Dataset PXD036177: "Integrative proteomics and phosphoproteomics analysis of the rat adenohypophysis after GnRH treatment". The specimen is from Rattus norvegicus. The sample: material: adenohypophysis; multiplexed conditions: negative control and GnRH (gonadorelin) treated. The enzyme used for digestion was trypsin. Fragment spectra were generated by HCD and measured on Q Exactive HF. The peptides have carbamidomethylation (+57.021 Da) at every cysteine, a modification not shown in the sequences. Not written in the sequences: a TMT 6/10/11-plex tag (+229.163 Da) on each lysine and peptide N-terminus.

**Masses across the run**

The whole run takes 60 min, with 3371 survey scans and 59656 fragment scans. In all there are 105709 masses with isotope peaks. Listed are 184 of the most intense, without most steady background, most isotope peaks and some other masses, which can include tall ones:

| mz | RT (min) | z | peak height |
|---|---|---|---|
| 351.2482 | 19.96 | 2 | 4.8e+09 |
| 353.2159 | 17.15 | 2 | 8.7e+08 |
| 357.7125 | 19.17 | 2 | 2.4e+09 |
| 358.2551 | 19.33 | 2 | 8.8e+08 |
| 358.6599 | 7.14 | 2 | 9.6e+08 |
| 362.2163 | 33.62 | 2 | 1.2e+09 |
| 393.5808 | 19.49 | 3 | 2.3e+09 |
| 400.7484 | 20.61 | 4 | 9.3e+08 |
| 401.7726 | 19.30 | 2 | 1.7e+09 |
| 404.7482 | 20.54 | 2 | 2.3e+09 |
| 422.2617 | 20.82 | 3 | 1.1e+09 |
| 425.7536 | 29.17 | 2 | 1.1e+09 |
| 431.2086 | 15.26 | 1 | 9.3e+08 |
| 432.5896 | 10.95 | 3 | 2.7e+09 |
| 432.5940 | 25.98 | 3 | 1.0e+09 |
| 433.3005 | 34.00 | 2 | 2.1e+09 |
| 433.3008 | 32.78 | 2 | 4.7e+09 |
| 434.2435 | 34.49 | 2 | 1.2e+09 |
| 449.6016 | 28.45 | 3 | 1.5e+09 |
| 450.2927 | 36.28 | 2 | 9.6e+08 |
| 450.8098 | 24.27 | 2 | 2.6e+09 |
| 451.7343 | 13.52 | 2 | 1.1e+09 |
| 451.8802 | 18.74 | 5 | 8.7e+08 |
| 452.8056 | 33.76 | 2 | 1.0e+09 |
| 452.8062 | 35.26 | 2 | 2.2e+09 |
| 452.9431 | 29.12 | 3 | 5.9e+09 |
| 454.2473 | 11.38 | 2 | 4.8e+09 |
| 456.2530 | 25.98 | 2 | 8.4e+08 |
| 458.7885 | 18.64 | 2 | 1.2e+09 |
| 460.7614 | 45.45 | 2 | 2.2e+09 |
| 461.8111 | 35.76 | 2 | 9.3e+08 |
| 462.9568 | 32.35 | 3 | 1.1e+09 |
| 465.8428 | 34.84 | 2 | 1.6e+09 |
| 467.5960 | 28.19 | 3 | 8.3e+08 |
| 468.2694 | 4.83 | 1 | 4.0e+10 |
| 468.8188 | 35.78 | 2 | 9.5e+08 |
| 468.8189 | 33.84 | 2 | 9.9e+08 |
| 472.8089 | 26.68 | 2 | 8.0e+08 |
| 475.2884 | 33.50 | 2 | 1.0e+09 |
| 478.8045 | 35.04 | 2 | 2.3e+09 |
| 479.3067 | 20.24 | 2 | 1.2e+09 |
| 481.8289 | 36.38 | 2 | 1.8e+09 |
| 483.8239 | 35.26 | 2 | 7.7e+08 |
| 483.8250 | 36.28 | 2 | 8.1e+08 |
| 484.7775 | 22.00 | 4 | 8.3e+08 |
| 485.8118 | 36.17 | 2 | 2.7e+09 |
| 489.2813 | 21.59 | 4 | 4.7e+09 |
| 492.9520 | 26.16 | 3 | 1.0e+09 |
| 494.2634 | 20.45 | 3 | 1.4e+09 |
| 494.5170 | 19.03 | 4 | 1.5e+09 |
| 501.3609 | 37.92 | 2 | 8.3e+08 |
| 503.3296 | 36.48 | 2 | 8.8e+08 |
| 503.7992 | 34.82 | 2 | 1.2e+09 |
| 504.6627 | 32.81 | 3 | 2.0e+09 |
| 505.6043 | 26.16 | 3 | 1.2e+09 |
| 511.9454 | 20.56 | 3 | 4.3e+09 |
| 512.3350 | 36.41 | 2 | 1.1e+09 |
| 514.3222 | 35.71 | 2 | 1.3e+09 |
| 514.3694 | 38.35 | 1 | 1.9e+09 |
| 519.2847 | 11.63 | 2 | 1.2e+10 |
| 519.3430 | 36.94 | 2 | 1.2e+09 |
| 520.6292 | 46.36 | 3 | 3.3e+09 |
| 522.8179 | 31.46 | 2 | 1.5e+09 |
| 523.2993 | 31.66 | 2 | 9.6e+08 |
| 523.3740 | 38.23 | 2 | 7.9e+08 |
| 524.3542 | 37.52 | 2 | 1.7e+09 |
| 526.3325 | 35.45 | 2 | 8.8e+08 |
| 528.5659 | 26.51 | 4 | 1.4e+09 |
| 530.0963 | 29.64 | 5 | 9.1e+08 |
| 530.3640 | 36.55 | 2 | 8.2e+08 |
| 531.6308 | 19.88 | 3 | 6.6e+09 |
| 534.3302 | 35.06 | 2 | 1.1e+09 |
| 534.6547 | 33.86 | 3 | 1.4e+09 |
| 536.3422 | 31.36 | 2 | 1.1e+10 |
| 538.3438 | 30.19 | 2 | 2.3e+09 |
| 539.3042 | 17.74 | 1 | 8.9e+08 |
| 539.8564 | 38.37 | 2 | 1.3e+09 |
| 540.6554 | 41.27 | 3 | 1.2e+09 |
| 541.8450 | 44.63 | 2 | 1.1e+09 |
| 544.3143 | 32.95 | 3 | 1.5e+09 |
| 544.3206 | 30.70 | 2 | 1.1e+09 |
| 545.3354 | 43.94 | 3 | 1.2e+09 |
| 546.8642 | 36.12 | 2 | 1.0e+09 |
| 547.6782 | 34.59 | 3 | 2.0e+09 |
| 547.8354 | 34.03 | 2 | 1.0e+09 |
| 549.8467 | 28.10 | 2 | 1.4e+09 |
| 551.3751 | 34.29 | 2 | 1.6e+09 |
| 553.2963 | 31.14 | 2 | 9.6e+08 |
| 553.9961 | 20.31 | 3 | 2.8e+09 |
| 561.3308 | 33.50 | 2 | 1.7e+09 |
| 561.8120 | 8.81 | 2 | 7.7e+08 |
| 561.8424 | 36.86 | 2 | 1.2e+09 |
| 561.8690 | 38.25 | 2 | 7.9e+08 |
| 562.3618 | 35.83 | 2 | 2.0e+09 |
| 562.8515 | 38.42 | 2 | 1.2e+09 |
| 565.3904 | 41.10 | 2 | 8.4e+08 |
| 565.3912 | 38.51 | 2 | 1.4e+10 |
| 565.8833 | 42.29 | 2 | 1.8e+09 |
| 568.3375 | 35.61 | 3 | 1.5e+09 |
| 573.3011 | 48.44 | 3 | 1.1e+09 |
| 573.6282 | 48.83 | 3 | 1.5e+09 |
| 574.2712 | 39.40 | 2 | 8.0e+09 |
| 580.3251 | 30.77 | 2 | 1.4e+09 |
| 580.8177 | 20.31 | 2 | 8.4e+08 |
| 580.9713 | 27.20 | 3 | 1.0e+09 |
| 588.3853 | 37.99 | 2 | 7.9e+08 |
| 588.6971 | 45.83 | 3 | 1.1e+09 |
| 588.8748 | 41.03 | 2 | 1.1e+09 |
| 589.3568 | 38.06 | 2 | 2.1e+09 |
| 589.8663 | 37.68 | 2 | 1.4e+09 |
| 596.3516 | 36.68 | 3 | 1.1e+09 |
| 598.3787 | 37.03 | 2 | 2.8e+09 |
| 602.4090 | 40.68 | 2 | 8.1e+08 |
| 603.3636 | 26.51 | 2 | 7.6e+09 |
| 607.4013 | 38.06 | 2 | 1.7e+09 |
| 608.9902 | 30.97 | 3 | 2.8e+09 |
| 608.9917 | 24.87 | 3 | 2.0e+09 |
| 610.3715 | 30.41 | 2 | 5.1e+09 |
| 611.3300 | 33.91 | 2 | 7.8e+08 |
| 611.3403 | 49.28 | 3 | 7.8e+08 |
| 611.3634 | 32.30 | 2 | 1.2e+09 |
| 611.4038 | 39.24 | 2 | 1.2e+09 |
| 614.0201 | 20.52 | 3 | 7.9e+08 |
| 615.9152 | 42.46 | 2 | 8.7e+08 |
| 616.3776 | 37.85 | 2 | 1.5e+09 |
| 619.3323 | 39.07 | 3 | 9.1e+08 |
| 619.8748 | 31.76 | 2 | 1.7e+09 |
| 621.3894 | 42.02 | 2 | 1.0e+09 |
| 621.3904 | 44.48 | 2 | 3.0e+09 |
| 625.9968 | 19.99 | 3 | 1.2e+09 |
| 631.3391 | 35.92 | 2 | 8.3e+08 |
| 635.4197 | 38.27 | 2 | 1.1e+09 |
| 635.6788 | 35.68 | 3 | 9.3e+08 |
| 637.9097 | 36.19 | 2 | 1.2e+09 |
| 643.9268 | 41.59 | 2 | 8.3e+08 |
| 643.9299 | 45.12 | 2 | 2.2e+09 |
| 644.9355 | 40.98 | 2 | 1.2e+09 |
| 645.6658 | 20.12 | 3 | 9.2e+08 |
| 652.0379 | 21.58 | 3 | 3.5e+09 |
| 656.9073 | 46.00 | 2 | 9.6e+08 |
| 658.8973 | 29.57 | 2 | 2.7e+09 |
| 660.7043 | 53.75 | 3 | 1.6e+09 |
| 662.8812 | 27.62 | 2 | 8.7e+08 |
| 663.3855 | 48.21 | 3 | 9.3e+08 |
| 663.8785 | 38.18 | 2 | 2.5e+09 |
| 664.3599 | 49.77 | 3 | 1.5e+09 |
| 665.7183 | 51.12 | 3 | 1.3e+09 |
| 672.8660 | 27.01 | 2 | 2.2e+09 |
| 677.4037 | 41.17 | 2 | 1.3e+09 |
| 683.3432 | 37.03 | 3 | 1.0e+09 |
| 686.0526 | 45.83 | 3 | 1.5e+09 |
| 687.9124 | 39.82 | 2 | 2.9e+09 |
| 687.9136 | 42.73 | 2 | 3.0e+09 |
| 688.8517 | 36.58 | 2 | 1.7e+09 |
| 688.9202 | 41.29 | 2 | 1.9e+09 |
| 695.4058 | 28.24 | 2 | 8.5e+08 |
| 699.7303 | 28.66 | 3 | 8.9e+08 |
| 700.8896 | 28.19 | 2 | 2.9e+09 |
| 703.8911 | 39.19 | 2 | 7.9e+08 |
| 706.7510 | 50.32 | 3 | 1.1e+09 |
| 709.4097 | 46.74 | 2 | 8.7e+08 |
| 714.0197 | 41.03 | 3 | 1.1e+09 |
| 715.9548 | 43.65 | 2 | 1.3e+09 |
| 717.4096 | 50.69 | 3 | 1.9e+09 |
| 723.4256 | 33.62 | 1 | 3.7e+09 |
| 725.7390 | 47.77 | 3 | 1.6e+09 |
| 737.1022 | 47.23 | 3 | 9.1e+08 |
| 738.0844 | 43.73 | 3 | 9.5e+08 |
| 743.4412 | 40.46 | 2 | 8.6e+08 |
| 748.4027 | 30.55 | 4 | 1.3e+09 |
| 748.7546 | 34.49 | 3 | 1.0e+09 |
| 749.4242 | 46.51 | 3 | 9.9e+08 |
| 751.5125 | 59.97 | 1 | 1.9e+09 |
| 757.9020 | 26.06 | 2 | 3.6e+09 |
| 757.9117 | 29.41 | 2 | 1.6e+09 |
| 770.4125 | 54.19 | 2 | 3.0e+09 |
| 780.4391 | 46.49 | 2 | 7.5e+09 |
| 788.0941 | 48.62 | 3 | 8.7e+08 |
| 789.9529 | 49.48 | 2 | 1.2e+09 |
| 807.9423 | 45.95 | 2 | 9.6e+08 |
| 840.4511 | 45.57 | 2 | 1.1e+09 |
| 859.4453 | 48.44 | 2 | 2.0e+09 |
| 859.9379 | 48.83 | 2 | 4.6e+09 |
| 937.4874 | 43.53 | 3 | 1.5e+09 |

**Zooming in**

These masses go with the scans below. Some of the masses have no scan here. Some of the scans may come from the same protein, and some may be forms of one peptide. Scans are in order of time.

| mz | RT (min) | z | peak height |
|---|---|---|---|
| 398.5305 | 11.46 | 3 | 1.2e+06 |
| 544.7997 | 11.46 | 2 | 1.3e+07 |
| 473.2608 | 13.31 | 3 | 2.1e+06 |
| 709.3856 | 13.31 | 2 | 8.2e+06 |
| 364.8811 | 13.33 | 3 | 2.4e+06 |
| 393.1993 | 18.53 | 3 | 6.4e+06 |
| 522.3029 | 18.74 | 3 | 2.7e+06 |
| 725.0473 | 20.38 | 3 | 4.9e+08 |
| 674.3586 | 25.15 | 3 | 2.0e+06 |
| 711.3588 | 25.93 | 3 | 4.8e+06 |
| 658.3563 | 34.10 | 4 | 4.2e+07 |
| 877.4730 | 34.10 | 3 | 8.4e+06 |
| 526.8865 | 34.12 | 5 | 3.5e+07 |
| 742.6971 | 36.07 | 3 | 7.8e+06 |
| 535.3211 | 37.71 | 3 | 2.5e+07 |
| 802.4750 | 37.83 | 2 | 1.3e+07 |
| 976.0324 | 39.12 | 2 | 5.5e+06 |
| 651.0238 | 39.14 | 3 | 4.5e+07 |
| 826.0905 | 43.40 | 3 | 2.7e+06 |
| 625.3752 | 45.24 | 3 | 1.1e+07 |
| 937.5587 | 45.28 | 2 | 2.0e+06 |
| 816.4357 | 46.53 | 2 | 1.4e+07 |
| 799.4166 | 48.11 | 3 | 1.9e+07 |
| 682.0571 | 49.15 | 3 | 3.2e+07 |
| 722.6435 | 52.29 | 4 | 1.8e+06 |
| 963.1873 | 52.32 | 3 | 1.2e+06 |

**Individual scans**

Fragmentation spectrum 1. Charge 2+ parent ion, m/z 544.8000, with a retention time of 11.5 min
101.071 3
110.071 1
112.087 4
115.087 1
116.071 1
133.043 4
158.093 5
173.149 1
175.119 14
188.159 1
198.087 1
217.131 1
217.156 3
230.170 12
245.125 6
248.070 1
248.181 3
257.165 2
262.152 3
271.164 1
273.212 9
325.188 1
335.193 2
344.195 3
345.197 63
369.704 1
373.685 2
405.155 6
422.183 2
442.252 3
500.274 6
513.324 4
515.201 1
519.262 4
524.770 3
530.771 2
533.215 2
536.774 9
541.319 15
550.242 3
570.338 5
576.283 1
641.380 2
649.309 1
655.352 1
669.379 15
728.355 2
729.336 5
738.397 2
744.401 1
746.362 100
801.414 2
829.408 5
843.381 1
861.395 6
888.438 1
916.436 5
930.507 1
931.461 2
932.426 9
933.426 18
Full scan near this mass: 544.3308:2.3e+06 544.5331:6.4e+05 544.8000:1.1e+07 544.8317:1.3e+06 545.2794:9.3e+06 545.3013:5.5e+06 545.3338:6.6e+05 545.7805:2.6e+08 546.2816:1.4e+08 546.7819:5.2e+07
Annotation: y1 at 175.119, y5 at 570.338, b3 at 519.262, b4 at 576.283, y1-17 at 158.093, imm. Q at 101.071, imm. R-17 at 112.087, cleaved tag at 230.170
Proposed sequence: SSDGPIQR - 30%
Looks chimeric with: DPVQCSR (2+), giving y2 at 262.152, y3 at 422.183, b2 at 442.252, b3 at 541.319, y4 at 550.242, y5 at 649.309, b4 at 669.379, y6 at 746.362, b5 at 829.408, b6 at 916.436

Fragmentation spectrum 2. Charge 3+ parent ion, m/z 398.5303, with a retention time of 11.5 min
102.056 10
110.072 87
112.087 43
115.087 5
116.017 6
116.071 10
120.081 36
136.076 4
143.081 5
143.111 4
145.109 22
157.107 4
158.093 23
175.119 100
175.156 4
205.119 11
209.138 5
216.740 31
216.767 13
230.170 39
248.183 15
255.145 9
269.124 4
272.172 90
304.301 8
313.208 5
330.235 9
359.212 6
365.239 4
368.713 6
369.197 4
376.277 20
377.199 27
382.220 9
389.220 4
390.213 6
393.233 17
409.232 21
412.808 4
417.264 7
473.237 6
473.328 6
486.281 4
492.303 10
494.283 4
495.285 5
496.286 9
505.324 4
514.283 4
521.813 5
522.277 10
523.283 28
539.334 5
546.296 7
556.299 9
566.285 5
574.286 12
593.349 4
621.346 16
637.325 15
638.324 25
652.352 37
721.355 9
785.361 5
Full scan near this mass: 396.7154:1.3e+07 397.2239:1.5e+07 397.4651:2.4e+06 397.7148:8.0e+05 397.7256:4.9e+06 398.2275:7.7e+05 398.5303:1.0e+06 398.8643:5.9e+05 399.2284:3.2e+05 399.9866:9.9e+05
Annotation: y1 at 175.119, y2 at 272.172, y3 at 409.232, y3^2 at 205.119, y4 at 556.299, y1-18 at 157.107, y1-17 at 158.093, y2-17 at 255.145, b2-64 at 473.237, b3-64 at 574.286, b4-64 at 721.355, parent-64^3 at 377.199, imm. H at 110.072, imm. R-17 at 112.087, imm. F at 120.081, cleaved tag at 230.170
Proposed sequence: M(+15.99)CTFHPR - 99%

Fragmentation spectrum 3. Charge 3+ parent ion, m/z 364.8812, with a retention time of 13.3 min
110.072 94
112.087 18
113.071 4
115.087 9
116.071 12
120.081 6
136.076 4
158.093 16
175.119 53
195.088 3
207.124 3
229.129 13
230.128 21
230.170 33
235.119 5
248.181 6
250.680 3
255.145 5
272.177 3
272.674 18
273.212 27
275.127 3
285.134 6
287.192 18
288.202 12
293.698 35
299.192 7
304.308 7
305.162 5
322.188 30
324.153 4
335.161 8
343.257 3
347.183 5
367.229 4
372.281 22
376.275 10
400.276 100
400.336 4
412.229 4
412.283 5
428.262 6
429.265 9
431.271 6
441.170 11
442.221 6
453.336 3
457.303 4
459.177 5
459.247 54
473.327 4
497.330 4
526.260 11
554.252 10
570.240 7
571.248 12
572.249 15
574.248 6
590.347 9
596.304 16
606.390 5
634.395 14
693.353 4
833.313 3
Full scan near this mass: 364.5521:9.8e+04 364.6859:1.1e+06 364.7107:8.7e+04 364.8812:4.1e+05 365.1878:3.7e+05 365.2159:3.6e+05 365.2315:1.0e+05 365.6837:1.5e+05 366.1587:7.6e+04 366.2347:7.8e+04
Annotation: y1 at 175.119, y2 at 322.188, y3 at 459.247, y3^2 at 230.128, y4 at 596.304, y5 at 693.353, y5^2 at 347.183, b1 at 287.192, b2 at 400.276, b3 at 497.330, b4 at 634.395, y1-17 at 158.093, y2-17 at 305.162, y3-17 at 442.221, a2 at 372.281, a4 at 606.390, internal-PH-28 at 207.124, internal-PH at 235.119, internal-HH at 275.127, internal-HF at 285.134, imm. H at 110.072, imm. R-17 at 112.087, imm. F at 120.081, cleaved tag at 230.170
Proposed sequence: GIPHHFR - 99%

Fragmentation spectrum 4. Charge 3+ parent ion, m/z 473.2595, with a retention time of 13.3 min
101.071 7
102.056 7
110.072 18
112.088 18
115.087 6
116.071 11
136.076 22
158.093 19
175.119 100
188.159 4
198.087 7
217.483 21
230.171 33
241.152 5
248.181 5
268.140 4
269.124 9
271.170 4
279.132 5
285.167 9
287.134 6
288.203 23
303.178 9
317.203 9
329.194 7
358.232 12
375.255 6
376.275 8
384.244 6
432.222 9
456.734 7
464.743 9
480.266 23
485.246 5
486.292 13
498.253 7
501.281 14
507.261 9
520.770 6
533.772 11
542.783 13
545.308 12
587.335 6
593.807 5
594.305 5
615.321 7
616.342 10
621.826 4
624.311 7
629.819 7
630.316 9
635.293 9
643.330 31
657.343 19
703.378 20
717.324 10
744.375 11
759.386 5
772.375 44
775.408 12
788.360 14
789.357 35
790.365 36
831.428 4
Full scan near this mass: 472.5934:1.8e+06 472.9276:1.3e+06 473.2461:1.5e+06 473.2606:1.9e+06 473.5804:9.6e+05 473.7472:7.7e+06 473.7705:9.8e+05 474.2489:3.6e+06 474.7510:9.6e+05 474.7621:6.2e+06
Annotation: y1 at 175.119, y2 at 303.178, y3 at 432.222, y4 at 545.308, y5 at 616.342, y6 at 703.378, y7 at 831.428, b1 at 358.232, b2 at 486.292, b3 at 587.335, y1-17 at 158.093, y2-18 at 285.167, internal-QSA-18 at 269.124, internal-QSA at 287.134, imm. Q at 101.071, imm. E at 102.056, imm. R-17 at 112.088, cleaved tag at 230.171
Proposed sequence: QQTQSALEQR - 99%

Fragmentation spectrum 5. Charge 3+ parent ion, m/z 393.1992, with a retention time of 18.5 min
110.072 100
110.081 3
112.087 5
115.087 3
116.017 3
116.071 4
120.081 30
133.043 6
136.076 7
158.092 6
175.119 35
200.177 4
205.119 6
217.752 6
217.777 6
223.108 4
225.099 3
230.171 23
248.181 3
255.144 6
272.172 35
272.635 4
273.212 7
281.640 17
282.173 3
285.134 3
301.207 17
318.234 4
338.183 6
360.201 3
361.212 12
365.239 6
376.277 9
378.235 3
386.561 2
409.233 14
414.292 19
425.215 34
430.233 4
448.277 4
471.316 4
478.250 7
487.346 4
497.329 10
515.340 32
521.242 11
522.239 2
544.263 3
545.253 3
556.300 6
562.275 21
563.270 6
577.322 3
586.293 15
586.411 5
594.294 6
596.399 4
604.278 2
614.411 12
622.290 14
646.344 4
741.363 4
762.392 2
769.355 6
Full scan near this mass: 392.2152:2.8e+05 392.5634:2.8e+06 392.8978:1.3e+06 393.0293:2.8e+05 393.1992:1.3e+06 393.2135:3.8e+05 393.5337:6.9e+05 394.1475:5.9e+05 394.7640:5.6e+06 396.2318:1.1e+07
Compared with scan 2, the neutral mass is about 15.99 Da lighter. The peaks in common include scan 2's y1, y2, y3, y3^2 and y4.
Annotation: y1 at 175.119, y2 at 272.172, y3 at 409.233, y3^2 at 205.119, y4 at 556.300, b1 at 361.212, b2 at 521.242, b3 at 622.290, b4 at 769.355, y1-17 at 158.092, y2-17 at 255.144, b3-18 at 604.278, a3 at 594.294, a4 at 741.363, internal-FH at 285.134, imm. H at 110.072, imm. R-17 at 112.087, imm. F at 120.081, imm. C(cam) at 133.043, cleaved tag at 230.171
Proposed sequence: MCTFHPR - 99%

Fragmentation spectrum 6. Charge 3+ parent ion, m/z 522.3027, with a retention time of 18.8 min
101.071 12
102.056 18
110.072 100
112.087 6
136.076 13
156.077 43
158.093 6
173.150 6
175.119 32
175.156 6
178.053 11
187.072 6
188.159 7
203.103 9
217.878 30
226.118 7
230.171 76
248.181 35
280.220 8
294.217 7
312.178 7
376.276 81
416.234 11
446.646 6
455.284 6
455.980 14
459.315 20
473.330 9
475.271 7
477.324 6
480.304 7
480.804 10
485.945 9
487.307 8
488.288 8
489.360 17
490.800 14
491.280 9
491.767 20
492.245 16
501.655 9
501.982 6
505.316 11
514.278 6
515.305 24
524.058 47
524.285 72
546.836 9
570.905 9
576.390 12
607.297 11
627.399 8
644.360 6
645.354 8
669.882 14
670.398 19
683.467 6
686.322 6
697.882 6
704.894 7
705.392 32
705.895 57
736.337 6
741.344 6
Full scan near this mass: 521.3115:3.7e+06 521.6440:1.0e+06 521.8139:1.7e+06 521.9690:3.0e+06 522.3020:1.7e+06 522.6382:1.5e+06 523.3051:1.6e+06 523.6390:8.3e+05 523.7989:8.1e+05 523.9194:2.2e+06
Annotation: none
Proposed sequence: no peptide assigned

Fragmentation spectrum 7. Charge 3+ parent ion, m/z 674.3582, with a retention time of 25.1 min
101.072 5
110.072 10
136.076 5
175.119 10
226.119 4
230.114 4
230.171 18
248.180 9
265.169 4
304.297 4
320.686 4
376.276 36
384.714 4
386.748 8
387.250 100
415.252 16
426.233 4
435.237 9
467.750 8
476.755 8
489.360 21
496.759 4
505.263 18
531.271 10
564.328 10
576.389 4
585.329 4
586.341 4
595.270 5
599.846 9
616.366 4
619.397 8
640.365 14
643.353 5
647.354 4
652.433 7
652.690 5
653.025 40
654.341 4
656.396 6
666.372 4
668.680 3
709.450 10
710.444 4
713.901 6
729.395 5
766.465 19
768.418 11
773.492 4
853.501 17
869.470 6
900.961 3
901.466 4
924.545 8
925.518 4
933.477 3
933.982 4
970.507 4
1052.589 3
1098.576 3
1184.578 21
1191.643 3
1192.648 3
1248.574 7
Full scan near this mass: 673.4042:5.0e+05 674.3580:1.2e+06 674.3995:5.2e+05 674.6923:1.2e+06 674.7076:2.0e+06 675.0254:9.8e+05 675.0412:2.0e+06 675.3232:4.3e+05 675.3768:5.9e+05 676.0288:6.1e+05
Annotation: y1 at 175.119, y3 at 435.237, y4 at 595.270, y10 at 1248.574, b3 at 773.492, b3^2 at 387.250, b6^2 at 564.328, b7^2 at 599.846, b9^2 at 713.901, y4-64 at 531.271, y10-64 at 1184.578, parent-64^3 at 653.025, parent-17^3 at 668.680, imm. Q at 101.072, cleaved tag at 230.171
Proposed sequence: KADPQEAIN(+0.98)CLM(+15.99)R - 98%

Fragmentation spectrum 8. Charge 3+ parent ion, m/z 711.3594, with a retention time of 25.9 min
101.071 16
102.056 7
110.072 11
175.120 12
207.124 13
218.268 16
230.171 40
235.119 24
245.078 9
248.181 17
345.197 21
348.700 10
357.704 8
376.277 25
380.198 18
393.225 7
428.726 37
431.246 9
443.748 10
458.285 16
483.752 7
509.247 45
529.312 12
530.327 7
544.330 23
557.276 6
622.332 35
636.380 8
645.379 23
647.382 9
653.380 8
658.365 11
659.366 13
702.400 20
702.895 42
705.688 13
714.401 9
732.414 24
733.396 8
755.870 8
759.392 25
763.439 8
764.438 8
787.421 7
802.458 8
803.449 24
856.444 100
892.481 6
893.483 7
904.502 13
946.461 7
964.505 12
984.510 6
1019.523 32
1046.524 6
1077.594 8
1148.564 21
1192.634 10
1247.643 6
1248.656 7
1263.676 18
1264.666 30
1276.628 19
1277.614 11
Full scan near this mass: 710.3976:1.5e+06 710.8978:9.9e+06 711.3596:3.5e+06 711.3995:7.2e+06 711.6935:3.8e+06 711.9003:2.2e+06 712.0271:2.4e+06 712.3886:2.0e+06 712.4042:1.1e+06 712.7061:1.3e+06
Annotation: y1 at 175.120, y4 at 509.247, y5 at 622.332, y6 at 759.392, y6^2 at 380.198, y7 at 856.444, y7^2 at 428.726, y8 at 984.510, y9^2 at 557.276, b2 at 431.246, b3 at 544.330, b4 at 645.379, b5 at 732.414, b6 at 803.449, b7 at 904.502, b8 at 1019.523, b9 at 1148.564, b10 at 1276.628, b12^2 at 755.870, b5-18 at 714.401, parent-17^3 at 705.688, internal-PH-28 at 207.124, internal-PH at 235.119, internal-DE at 245.078, imm. Q at 101.071, imm. E at 102.056, imm. H at 110.072, cleaved tag at 230.171
Proposed sequence: NSITSATDEQPHIGNYR - 99%

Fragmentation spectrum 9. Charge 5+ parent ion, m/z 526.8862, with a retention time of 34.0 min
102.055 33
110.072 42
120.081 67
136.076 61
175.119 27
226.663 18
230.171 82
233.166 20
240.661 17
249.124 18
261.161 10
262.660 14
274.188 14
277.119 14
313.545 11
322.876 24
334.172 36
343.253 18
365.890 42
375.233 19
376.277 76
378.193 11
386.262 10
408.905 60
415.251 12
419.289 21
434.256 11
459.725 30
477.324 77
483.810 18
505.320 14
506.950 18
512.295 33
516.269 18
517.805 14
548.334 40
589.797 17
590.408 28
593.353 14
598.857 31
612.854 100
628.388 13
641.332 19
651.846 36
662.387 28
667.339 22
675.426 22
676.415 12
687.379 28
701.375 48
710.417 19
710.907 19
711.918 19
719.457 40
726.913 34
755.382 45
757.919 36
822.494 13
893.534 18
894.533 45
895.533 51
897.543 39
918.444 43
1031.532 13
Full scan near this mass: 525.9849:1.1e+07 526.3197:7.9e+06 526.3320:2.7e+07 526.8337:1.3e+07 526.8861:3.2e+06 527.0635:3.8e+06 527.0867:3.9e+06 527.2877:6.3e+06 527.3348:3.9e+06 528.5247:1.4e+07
Annotation: y1 at 175.119, y2 at 274.188, y3 at 375.233, y4 at 512.295, y5 at 641.332, y6 at 755.382, y6^2 at 378.193, y7 at 918.444, y7^2 at 459.725, y8 at 1031.532, y8^2 at 516.269, y9^2 at 589.797, b1 at 343.253, b2^2 at 240.661, b3^2 at 419.289, b4^2 at 483.810, b4^3 at 322.876, b5^2 at 548.334, b5^3 at 365.890, b6^2 at 612.854, b6^3 at 408.905, b7^2 at 662.387, b8^2 at 726.913, internal-FL-28 at 233.166, internal-EF-28 at 249.124, internal-FL at 261.161, internal-EF at 277.119, imm. E at 102.055, imm. H at 110.072, imm. F at 120.081, imm. Y at 136.076, cleaved tag at 230.171
Proposed sequence: LHKEEEVEFLYNEHTVR - 99%

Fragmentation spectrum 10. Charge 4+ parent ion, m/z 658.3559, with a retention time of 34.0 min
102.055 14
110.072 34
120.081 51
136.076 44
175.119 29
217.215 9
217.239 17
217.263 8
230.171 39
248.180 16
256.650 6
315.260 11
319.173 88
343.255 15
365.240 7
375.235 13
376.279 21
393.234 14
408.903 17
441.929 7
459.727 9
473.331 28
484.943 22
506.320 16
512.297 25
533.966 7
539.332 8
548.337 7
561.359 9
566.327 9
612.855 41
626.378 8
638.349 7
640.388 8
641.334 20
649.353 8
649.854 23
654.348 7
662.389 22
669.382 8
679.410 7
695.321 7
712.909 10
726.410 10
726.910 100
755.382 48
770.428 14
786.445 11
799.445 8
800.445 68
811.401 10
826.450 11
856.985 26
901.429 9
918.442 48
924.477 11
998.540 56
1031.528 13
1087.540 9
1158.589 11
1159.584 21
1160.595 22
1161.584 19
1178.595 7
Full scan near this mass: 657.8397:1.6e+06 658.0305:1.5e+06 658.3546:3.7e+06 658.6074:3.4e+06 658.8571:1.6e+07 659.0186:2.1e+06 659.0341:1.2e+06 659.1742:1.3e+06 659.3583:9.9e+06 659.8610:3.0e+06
Same neutral mass as scan 9, in a different charge state and at about the same time. Shared peaks include that scan's y1, y3, y4, y5, y6, y7, y7^2 and y8.
Annotation: y1 at 175.119, y3 at 375.235, y4 at 512.297, y4^2 at 256.650, y5 at 641.334, y6 at 755.382, y7 at 918.442, y7^2 at 459.727, y8 at 1031.528, y9 at 1178.595, b1 at 343.255, b5^2 at 548.337, b6^2 at 612.855, b6^3 at 408.903, b7^2 at 662.389, b7^3 at 441.929, b8^2 at 726.910, b8^3 at 484.943, b9^2 at 800.445, b9^3 at 533.966, b10^2 at 856.985, y9-18 at 1160.595, y9-17 at 1161.584, b5-18^2 at 539.332, a1 at 315.260, imm. E at 102.055, imm. H at 110.072, imm. F at 120.081, imm. Y at 136.076, cleaved tag at 230.171
Proposed sequence: LHKEEEVEFLYNEHTVR - 99%
Looks chimeric with: YIYTIDGSR (2+), giving y3 at 319.173, b2 at 506.320, b3 at 669.382, b4 at 770.428, y7 at 811.401, y8 at 924.477, b6 at 998.540

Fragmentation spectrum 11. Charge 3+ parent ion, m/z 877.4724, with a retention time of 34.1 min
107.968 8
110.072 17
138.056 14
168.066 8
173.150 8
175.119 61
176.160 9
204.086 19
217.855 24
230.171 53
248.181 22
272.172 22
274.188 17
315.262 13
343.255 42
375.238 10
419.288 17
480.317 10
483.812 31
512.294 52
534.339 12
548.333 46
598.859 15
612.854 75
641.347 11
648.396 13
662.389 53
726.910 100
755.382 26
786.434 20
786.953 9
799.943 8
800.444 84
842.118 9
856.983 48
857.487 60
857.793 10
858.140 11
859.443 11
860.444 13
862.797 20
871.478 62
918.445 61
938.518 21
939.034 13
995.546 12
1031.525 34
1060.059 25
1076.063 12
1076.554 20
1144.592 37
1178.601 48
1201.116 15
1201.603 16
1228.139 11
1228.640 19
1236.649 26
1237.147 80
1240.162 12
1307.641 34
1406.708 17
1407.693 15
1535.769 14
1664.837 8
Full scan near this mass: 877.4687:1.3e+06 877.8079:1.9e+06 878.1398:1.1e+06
Same neutral mass as scan 9, in a different charge state and at about the same time. Shared peaks include scan 9's b8^2, y1, y2, y3, y4, y6, y7 and y8.
Annotation: y1 at 175.119, y2 at 274.188, y3 at 375.238, y4 at 512.294, y6 at 755.382, y7 at 918.445, y8 at 1031.525, y9 at 1178.601, y10 at 1307.641, y11 at 1406.708, b1 at 343.255, b2 at 480.317, b3^2 at 419.288, b4^2 at 483.812, b5^2 at 548.333, b6^2 at 612.854, b7^2 at 662.389, b8^2 at 726.910, b9^2 at 800.444, b10^2 at 856.983, b11^2 at 938.518, b12^2 at 995.546, b13^2 at 1060.059, b16^2 at 1228.640, a1 at 315.262, imm. H at 110.072, cleaved tag at 230.171, b10^2 isotope at 857.487
Proposed sequence: LHKEEEVEFLYNEHTVR - 99%

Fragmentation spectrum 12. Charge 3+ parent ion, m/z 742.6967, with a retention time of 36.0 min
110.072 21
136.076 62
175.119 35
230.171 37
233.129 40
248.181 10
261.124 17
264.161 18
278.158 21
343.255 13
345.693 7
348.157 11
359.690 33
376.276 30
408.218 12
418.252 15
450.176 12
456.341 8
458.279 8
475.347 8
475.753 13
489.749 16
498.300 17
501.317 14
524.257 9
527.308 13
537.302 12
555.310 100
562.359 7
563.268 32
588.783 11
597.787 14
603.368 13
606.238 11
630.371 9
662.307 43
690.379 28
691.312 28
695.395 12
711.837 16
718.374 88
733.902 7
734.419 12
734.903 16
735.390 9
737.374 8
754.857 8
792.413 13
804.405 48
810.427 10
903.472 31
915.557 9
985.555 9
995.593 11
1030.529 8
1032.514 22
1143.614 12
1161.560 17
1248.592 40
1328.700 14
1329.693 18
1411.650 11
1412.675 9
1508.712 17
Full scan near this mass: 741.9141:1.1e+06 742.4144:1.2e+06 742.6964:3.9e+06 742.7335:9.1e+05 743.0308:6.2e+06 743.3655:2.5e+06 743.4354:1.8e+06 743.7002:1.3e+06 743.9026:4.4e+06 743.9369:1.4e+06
Annotation: y1 at 175.119, y3 at 450.176, y6 at 804.405, y7 at 903.472, y8 at 1032.514, y9 at 1161.560, y10 at 1248.592, y11 at 1411.650, y12 at 1508.712, y12^2 at 754.857, b2 at 418.252, b3 at 555.310, b3^2 at 278.158, b4 at 718.374, b4^2 at 359.690, b5^2 at 408.218, b6^2 at 489.749, b8^2 at 597.787, b9^2 at 662.307, b10^2 at 711.837, b3-18 at 537.302, b7-18^2 at 524.257, b8-18^2 at 588.783, a4 at 690.379, internal-YP-28 at 233.129, internal-YP at 261.124, internal-PYS at 348.157, internal-PYSEE at 606.238, imm. H at 110.072, imm. Y at 136.076, cleaved tag at 230.171
Proposed sequence: TSHYPYSEEVLQLCDR - 99%
Looks chimeric with: LLASAGQDNIVR (2+), giving b2 at 456.341, y4 at 501.317, b8 at 985.555, y10 at 1030.529, y11 at 1143.614

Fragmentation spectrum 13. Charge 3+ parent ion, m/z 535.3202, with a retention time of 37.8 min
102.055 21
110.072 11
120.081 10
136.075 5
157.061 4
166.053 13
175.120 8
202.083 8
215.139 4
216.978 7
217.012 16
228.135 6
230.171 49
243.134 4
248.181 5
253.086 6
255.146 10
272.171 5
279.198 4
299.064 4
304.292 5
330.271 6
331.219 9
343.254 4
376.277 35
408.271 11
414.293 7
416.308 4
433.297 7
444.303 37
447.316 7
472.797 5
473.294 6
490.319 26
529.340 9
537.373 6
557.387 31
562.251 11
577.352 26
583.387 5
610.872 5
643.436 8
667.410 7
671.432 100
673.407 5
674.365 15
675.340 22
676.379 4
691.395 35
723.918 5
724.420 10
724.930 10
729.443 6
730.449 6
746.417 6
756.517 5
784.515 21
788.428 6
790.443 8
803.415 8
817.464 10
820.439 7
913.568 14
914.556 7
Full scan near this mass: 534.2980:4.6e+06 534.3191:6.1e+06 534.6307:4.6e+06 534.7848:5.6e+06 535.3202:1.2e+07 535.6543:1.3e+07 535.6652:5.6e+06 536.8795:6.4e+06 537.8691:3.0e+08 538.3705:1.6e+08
Annotation: y1 at 376.277, y2 at 490.319, y3 at 577.352, y4 at 691.395, y5 at 820.439, b1 at 331.219, b2 at 444.303, b3 at 557.387, b4 at 671.432, b5 at 784.515, y2-17 at 473.294, y4-17 at 674.365, y5-17 at 803.415, a2 at 416.308, a4 at 643.436, a5 at 756.517, internal-NS at 202.083, internal-LE-28 at 215.139, internal-LN at 228.135, internal-LE at 243.134, imm. E at 102.055, cleaved tag at 230.171
Proposed sequence: TILNLENSNK - 99%

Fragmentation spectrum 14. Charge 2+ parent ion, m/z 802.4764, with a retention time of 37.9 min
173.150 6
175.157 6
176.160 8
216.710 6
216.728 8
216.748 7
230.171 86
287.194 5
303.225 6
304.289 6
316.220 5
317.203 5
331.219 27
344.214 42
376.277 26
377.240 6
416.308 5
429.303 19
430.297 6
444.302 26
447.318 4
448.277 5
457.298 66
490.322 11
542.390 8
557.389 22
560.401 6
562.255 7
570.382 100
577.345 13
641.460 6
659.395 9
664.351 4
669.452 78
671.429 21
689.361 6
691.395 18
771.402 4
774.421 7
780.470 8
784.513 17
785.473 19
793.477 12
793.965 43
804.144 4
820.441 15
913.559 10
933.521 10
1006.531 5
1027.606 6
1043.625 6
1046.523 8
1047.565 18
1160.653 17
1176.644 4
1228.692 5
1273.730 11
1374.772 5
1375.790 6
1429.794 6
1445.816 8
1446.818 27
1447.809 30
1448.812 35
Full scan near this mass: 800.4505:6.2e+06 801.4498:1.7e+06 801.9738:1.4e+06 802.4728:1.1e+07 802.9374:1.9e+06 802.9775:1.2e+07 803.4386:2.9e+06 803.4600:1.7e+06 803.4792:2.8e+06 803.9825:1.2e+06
The same neutral mass as scan 13, at another charge and at about the same time. Shared peaks include that scan's b3, b4, b5, y1, y2, y3, y4 and y5.
Annotation: y1 at 376.277, y2 at 490.322, y3 at 577.345, y4 at 691.395, y5 at 820.441, y6 at 933.521, y7 at 1047.565, y8 at 1160.653, y9 at 1273.730, b1 at 331.219, b2 at 444.302, b3 at 557.389, b4 at 671.429, b5 at 784.513, b6 at 913.559, b7 at 1027.606, b9 at 1228.692, a1 at 303.225, a2 at 416.308, parent-18^2 at 793.477, parent-17^2 at 793.965, cleaved tag at 230.171
Proposed sequence: TILNLENSNK - 99%

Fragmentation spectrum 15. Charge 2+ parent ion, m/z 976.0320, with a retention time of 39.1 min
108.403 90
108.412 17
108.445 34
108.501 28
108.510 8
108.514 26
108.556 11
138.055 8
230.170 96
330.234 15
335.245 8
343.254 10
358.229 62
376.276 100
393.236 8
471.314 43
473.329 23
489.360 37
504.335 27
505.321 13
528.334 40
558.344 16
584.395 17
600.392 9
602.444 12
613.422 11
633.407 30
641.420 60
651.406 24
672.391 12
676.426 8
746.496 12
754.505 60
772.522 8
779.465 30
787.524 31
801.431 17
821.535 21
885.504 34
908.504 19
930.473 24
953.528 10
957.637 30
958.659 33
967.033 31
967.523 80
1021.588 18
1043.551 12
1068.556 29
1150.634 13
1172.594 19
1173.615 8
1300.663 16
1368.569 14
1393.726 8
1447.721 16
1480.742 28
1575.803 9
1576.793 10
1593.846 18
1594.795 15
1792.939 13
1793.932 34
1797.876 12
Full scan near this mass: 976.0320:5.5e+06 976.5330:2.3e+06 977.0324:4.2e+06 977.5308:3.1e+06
Annotation: y1 at 376.276, y2 at 504.335, y3 at 651.406, y4 at 779.465, y5 at 908.504, y6 at 1021.588, y7 at 1150.634, y9 at 1393.726, y10 at 1480.742, y11 at 1593.846, b1 at 358.229, b2 at 471.314, b3 at 558.344, b4 at 672.391, b5 at 801.431, b6 at 930.473, b7 at 1043.551, b8 at 1172.594, b9 at 1300.663, b10 at 1447.721, b11 at 1575.803, y11-17 at 1576.793, a1 at 330.234, parent-18^2 at 967.033, parent-17^2 at 967.523, cleaved tag at 230.170
Proposed sequence: QLSNEELEQFQK - 99%

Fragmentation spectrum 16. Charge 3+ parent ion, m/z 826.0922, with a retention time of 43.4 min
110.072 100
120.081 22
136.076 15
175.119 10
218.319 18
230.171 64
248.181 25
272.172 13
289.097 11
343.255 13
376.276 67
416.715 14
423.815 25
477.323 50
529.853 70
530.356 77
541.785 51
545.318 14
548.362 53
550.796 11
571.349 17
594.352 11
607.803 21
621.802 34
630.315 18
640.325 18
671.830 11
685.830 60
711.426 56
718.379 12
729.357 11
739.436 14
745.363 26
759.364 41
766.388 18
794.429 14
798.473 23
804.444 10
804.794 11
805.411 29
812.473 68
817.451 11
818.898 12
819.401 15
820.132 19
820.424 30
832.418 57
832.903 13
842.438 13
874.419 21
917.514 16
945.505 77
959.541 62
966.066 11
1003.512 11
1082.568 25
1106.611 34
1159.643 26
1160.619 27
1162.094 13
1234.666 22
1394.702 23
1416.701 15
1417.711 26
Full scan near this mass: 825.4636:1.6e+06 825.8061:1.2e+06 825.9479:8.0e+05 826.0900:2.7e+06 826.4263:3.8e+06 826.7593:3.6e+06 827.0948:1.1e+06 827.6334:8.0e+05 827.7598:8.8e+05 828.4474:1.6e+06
Annotation: y1 at 376.276, y2 at 477.323, y3 at 548.362, y4 at 711.426, y5 at 812.473, y6 at 959.541, y7 at 1106.611, y8 at 1234.666, y9 at 1394.702, y10^2 at 766.388, b1 at 343.255, b4 at 718.379, b5 at 832.418, b6 at 945.505, b7 at 1082.568, b7^2 at 541.785, b8^2 at 621.802, b9^2 at 685.830, b10^2 at 759.364, b11^2 at 832.903, y3-18 at 530.356, b12-18^2 at 874.419, a6 at 917.514, internal-CQ at 289.097, imm. H at 110.072, imm. F at 120.081, imm. Y at 136.076, cleaved tag at 230.171
Proposed sequence: LCTNNIHCQFFTYATK - 99%

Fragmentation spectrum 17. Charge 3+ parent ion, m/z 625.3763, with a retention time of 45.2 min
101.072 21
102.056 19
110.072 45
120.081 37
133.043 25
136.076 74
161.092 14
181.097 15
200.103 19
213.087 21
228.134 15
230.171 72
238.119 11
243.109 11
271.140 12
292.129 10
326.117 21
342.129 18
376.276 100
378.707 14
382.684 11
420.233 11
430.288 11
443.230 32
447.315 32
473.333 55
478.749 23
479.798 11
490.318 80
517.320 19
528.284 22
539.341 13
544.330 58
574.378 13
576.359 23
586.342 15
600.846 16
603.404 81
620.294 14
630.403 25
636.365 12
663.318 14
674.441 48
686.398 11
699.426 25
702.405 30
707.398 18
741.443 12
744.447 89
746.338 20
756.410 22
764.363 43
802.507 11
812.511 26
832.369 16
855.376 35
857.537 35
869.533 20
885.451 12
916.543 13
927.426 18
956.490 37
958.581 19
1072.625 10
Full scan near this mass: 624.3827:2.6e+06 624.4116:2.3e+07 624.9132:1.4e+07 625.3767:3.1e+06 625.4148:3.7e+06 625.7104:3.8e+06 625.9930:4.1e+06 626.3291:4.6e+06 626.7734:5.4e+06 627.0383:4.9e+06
Annotation: y1 at 376.276, y2 at 490.318, y3 at 603.404, y4 at 674.441, y5 at 802.507, y6 at 916.543, b2 at 430.288, b3 at 517.320, b4 at 630.403, b5 at 744.447, b6 at 857.537, b7 at 958.581, b8 at 1072.625, internal-NLTN at 443.230, imm. Q at 101.072, cleaved tag at 230.171
Proposed sequence: LSSLNLTNQALNK - 99%

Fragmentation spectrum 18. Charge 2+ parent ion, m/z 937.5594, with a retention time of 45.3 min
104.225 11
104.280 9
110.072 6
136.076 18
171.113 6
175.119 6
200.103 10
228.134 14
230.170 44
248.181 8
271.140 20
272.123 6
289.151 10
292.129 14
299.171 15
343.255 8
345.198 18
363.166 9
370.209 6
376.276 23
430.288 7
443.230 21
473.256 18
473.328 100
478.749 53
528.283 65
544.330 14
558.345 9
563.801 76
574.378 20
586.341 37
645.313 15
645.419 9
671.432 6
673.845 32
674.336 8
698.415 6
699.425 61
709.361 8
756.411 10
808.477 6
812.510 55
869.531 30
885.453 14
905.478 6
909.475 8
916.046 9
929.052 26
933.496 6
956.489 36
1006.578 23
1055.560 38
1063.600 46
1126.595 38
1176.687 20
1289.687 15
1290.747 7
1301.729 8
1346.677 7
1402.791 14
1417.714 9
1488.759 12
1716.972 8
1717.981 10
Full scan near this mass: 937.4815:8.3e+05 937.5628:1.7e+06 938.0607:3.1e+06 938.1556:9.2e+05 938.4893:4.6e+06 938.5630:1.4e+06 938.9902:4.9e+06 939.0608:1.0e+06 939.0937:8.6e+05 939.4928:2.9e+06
Annotation: y1 at 376.276, b1 at 343.255, b2 at 430.288, parent-17^2 at 929.052, cleaved tag at 230.170
Proposed sequence: LSSLNLTNQALNK - 50%; or LNELLTNVEELK at M+1 - 10%

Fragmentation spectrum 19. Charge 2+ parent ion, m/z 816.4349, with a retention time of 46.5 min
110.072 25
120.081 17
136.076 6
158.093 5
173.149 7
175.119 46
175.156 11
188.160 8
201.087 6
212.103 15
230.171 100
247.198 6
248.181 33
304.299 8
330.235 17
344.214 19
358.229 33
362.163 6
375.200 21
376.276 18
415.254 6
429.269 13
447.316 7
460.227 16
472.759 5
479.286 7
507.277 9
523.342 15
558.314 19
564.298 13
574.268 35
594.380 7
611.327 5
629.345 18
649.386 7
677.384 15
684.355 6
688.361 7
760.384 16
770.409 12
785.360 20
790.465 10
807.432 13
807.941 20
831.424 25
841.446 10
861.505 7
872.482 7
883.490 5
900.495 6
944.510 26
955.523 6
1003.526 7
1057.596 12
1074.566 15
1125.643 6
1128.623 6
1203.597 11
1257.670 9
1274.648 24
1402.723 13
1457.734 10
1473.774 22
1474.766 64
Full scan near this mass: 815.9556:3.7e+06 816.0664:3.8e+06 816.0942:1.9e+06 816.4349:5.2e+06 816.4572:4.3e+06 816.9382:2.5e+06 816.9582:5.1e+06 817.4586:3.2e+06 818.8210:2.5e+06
Annotation: y1 at 175.119, y3 at 375.200, y6 at 688.361, y8 at 872.482, y9 at 1003.526, y10 at 1074.566, y11 at 1203.597, y12 at 1274.648, b1 at 358.229, b2 at 429.269, b3 at 558.314, b4 at 629.345, b5 at 760.384, b6 at 831.424, b7 at 944.510, b8 at 1057.596, b9 at 1128.623, b10 at 1257.670, b12 at 1457.734, y1-17 at 158.093, b4-18 at 611.327, a1 at 330.235, parent-18^2 at 807.432, cleaved tag at 230.171, parent-18^2 isotope at 807.941
Proposed sequence: QAEAMALLAEAER - 99%

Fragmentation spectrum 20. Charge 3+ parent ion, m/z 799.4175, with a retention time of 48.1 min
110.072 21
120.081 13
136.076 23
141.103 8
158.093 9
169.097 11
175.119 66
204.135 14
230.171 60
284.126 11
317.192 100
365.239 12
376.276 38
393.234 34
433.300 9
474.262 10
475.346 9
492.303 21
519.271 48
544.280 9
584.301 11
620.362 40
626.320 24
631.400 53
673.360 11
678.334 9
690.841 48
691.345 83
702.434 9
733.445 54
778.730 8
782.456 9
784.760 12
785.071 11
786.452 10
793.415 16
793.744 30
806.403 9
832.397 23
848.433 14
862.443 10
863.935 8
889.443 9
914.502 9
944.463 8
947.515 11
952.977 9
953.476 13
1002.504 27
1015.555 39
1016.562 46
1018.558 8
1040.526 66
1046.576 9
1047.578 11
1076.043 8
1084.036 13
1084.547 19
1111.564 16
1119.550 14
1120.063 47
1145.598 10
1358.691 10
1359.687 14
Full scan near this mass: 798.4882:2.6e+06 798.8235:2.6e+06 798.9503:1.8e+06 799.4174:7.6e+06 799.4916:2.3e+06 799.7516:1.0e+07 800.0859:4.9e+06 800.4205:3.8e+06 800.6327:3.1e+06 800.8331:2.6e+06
Annotation: none
Proposed sequence: unassigned

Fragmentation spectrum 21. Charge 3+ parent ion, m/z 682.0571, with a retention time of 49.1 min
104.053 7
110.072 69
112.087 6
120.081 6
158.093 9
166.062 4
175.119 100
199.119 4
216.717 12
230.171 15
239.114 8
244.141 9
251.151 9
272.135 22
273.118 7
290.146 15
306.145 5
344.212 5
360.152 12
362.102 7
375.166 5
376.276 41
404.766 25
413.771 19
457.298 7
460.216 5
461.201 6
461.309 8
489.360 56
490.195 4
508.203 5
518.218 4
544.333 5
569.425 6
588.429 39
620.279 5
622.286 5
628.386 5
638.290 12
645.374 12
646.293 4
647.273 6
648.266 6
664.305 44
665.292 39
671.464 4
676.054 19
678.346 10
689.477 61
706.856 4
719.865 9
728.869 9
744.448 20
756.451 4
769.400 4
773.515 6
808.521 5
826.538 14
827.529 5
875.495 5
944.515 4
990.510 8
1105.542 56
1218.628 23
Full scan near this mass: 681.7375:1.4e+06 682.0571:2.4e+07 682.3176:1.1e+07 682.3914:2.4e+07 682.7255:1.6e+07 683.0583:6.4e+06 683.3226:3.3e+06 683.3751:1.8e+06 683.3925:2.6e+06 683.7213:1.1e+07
Annotation: y1 at 376.276, y2 at 489.360, y3 at 588.429, y4 at 689.477, y5 at 826.538, y5^2 at 413.771, b1 at 344.212, b2 at 457.298, b3 at 544.333, b4 at 645.374, b5 at 744.448, b6 at 875.495, b7 at 990.510, b8 at 1105.542, b9 at 1218.628, b10^2 at 678.346, b11^2 at 728.869, y4-18 at 671.464, y5-18 at 808.521, y5-18^2 at 404.766, y6-18^2 at 461.309, b11-18^2 at 719.865, b12-18^2 at 769.400, parent-18^3 at 676.054, internal-HT at 239.114, internal-IH at 251.151, internal-MDD at 362.102, imm. M at 104.053, imm. H at 110.072, cleaved tag at 230.171
Proposed sequence: NLSTVMDDIHTVLK - 99%

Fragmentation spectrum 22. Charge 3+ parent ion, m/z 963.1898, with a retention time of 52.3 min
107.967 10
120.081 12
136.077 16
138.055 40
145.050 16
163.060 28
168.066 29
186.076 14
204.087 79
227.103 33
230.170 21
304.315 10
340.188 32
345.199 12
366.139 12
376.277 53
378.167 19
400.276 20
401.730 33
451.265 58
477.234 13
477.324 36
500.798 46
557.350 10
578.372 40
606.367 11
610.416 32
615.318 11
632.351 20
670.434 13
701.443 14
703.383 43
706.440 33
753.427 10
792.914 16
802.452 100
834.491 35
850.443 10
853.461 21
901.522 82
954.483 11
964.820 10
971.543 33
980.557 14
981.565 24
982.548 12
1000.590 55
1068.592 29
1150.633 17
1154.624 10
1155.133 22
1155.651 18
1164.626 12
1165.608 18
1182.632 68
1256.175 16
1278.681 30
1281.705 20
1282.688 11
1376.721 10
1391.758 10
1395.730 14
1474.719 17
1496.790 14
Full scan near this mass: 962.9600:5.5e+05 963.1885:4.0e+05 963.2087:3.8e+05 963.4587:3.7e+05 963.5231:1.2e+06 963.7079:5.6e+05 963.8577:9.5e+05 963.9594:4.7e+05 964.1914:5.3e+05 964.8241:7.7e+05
Annotation: y1 at 376.277, y2 at 477.324, y3 at 578.372, y4 at 706.440, y5 at 834.491, y6 at 981.565, y7 at 1068.592, y8 at 1182.632, y9 at 1281.705, y11 at 1496.790, b1 at 345.199, b4 at 632.351, b5 at 703.383, b6 at 802.452, b7 at 901.522, b8 at 1000.590, b10 at 1278.681, b11 at 1391.758, y8-18 at 1164.626, y8-17 at 1165.608, internal-VYD at 378.167, internal-VVYD at 477.234, imm. F at 120.081, imm. Y at 136.077, cleaved tag at 230.170
Proposed sequence: DSTVAVVVYDITNVNSFQQTTK - 99%

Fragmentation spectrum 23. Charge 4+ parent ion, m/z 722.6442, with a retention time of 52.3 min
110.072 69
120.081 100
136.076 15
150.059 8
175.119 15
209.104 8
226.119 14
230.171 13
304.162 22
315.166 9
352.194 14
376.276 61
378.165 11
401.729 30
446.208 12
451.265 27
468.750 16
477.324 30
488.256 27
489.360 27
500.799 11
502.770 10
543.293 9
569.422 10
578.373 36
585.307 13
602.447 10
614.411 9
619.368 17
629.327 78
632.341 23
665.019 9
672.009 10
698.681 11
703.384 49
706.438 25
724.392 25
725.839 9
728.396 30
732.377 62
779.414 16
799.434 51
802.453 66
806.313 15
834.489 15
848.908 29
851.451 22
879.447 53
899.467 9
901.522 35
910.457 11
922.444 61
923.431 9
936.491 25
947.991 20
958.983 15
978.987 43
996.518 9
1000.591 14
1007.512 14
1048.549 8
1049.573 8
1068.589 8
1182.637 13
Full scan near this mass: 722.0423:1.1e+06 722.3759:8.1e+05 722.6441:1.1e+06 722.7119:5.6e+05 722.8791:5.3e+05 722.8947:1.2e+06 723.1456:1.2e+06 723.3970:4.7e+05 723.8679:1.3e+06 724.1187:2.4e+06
The same neutral mass as scan 22, in a different charge state and at about the same time. Recurring here: scan 22's b8, y1, y2, y3, y4, y5, y7 and y8.
Annotation: y1 at 376.276, y2 at 477.324, y3 at 578.373, y4 at 706.438, y5 at 834.489, y7 at 1068.589, y8 at 1182.637, b4 at 632.341, b5 at 703.384, b6 at 802.453, b7 at 901.522, b8 at 1000.591, internal-TNV at 315.166, internal-VYD at 378.165, imm. F at 120.081, imm. Y at 136.076, cleaved tag at 230.171
Proposed sequence: DSTVAVVVYDITNVNSFQQTTK - 99%

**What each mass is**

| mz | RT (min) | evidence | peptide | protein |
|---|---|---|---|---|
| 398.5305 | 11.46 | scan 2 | M(+15.99)CTFHPR | Klkb1 |
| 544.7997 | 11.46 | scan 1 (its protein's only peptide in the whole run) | SSDGPIQR (only a guess) | Med29, if the peptide is right (rests on one peptide) |
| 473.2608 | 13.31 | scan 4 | QQTQSALEQR | C2cd5 |
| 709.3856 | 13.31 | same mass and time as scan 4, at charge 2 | QQTQSALEQR | C2cd5 |
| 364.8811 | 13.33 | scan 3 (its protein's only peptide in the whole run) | GIPHHFR | Evi5l (rests on one peptide) |
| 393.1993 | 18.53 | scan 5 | MCTFHPR | Klkb1 |
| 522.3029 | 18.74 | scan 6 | unknown | - |
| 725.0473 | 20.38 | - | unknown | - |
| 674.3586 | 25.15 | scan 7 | KADPQEAIN(+0.98)CLM(+15.99)R | Napa |
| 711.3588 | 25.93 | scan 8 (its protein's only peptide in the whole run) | NSITSATDEQPHIGNYR | Mark1 (rests on one peptide) |
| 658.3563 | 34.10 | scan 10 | LHKEEEVEFLYNEHTVR | Iars1 |
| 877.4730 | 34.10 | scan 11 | LHKEEEVEFLYNEHTVR | Iars1 |
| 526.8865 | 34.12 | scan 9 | LHKEEEVEFLYNEHTVR | Iars1 |
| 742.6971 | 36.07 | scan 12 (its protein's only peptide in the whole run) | TSHYPYSEEVLQLCDR | Gusb (rests on one peptide) |
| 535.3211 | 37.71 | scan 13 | TILNLENSNK | Ccar1 |
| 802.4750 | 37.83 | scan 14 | TILNLENSNK | Ccar1 |
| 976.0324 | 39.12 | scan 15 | QLSNEELEQFQK | Iars1 |
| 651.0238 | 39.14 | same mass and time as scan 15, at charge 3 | QLSNEELEQFQK | Iars1 |
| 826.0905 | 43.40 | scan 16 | LCTNNIHCQFFTYATK | Klkb1 |
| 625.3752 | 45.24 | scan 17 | LSSLNLTNQALNK | C2cd5 |
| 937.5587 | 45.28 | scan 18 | LSSLNLTNQALNK (only a guess) | C2cd5, if the peptide is right |
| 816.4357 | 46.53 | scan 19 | QAEAMALLAEAER | Napa |
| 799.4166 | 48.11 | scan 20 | unknown | - |
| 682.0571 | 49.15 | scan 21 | NLSTVMDDIHTVLK | Ccar1 |
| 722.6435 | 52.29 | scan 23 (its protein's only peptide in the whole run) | DSTVAVVVYDITNVNSFQQTTK | Rab6a (rests on one peptide) |
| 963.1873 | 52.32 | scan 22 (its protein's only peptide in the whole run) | DSTVAVVVYDITNVNSFQQTTK | Rab6a (rests on one peptide) |

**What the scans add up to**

- Scans 2, 5 and 16: 2 peptides of Plasma kallikrein (Klkb1, P14272). These scans cover residues 50-56 and 140-155 of its 638 residues.
- Scans 4 and 17: 2 peptides of C2 calcium-dependent domain containing 5 (C2cd5, A0ABK0LND7). These scans cover residues 399-408 and 795-807 of its 1111 residues. Scan 18 may belong here too.
- Scans 7 and 19: 2 peptides of Alpha-soluble NSF attachment protein (Napa, P54921). These scans cover residues 7-19 and 94-106 of its 295 residues.
- Scans 9, 10, 11 and 15: 2 peptides of Isoleucine--tRNA ligase, cytoplasmic (Iars1, F1LS86). These scans cover residues 670-686 and 918-929 of its 1262 residues.
- Scans 13, 14 and 21: 2 peptides of Cell division cycle and apoptosis regulator protein 1 (Ccar1, D4A2P1). These scans cover residues 1075-1084 and 1124-1137 of its 1157 residues.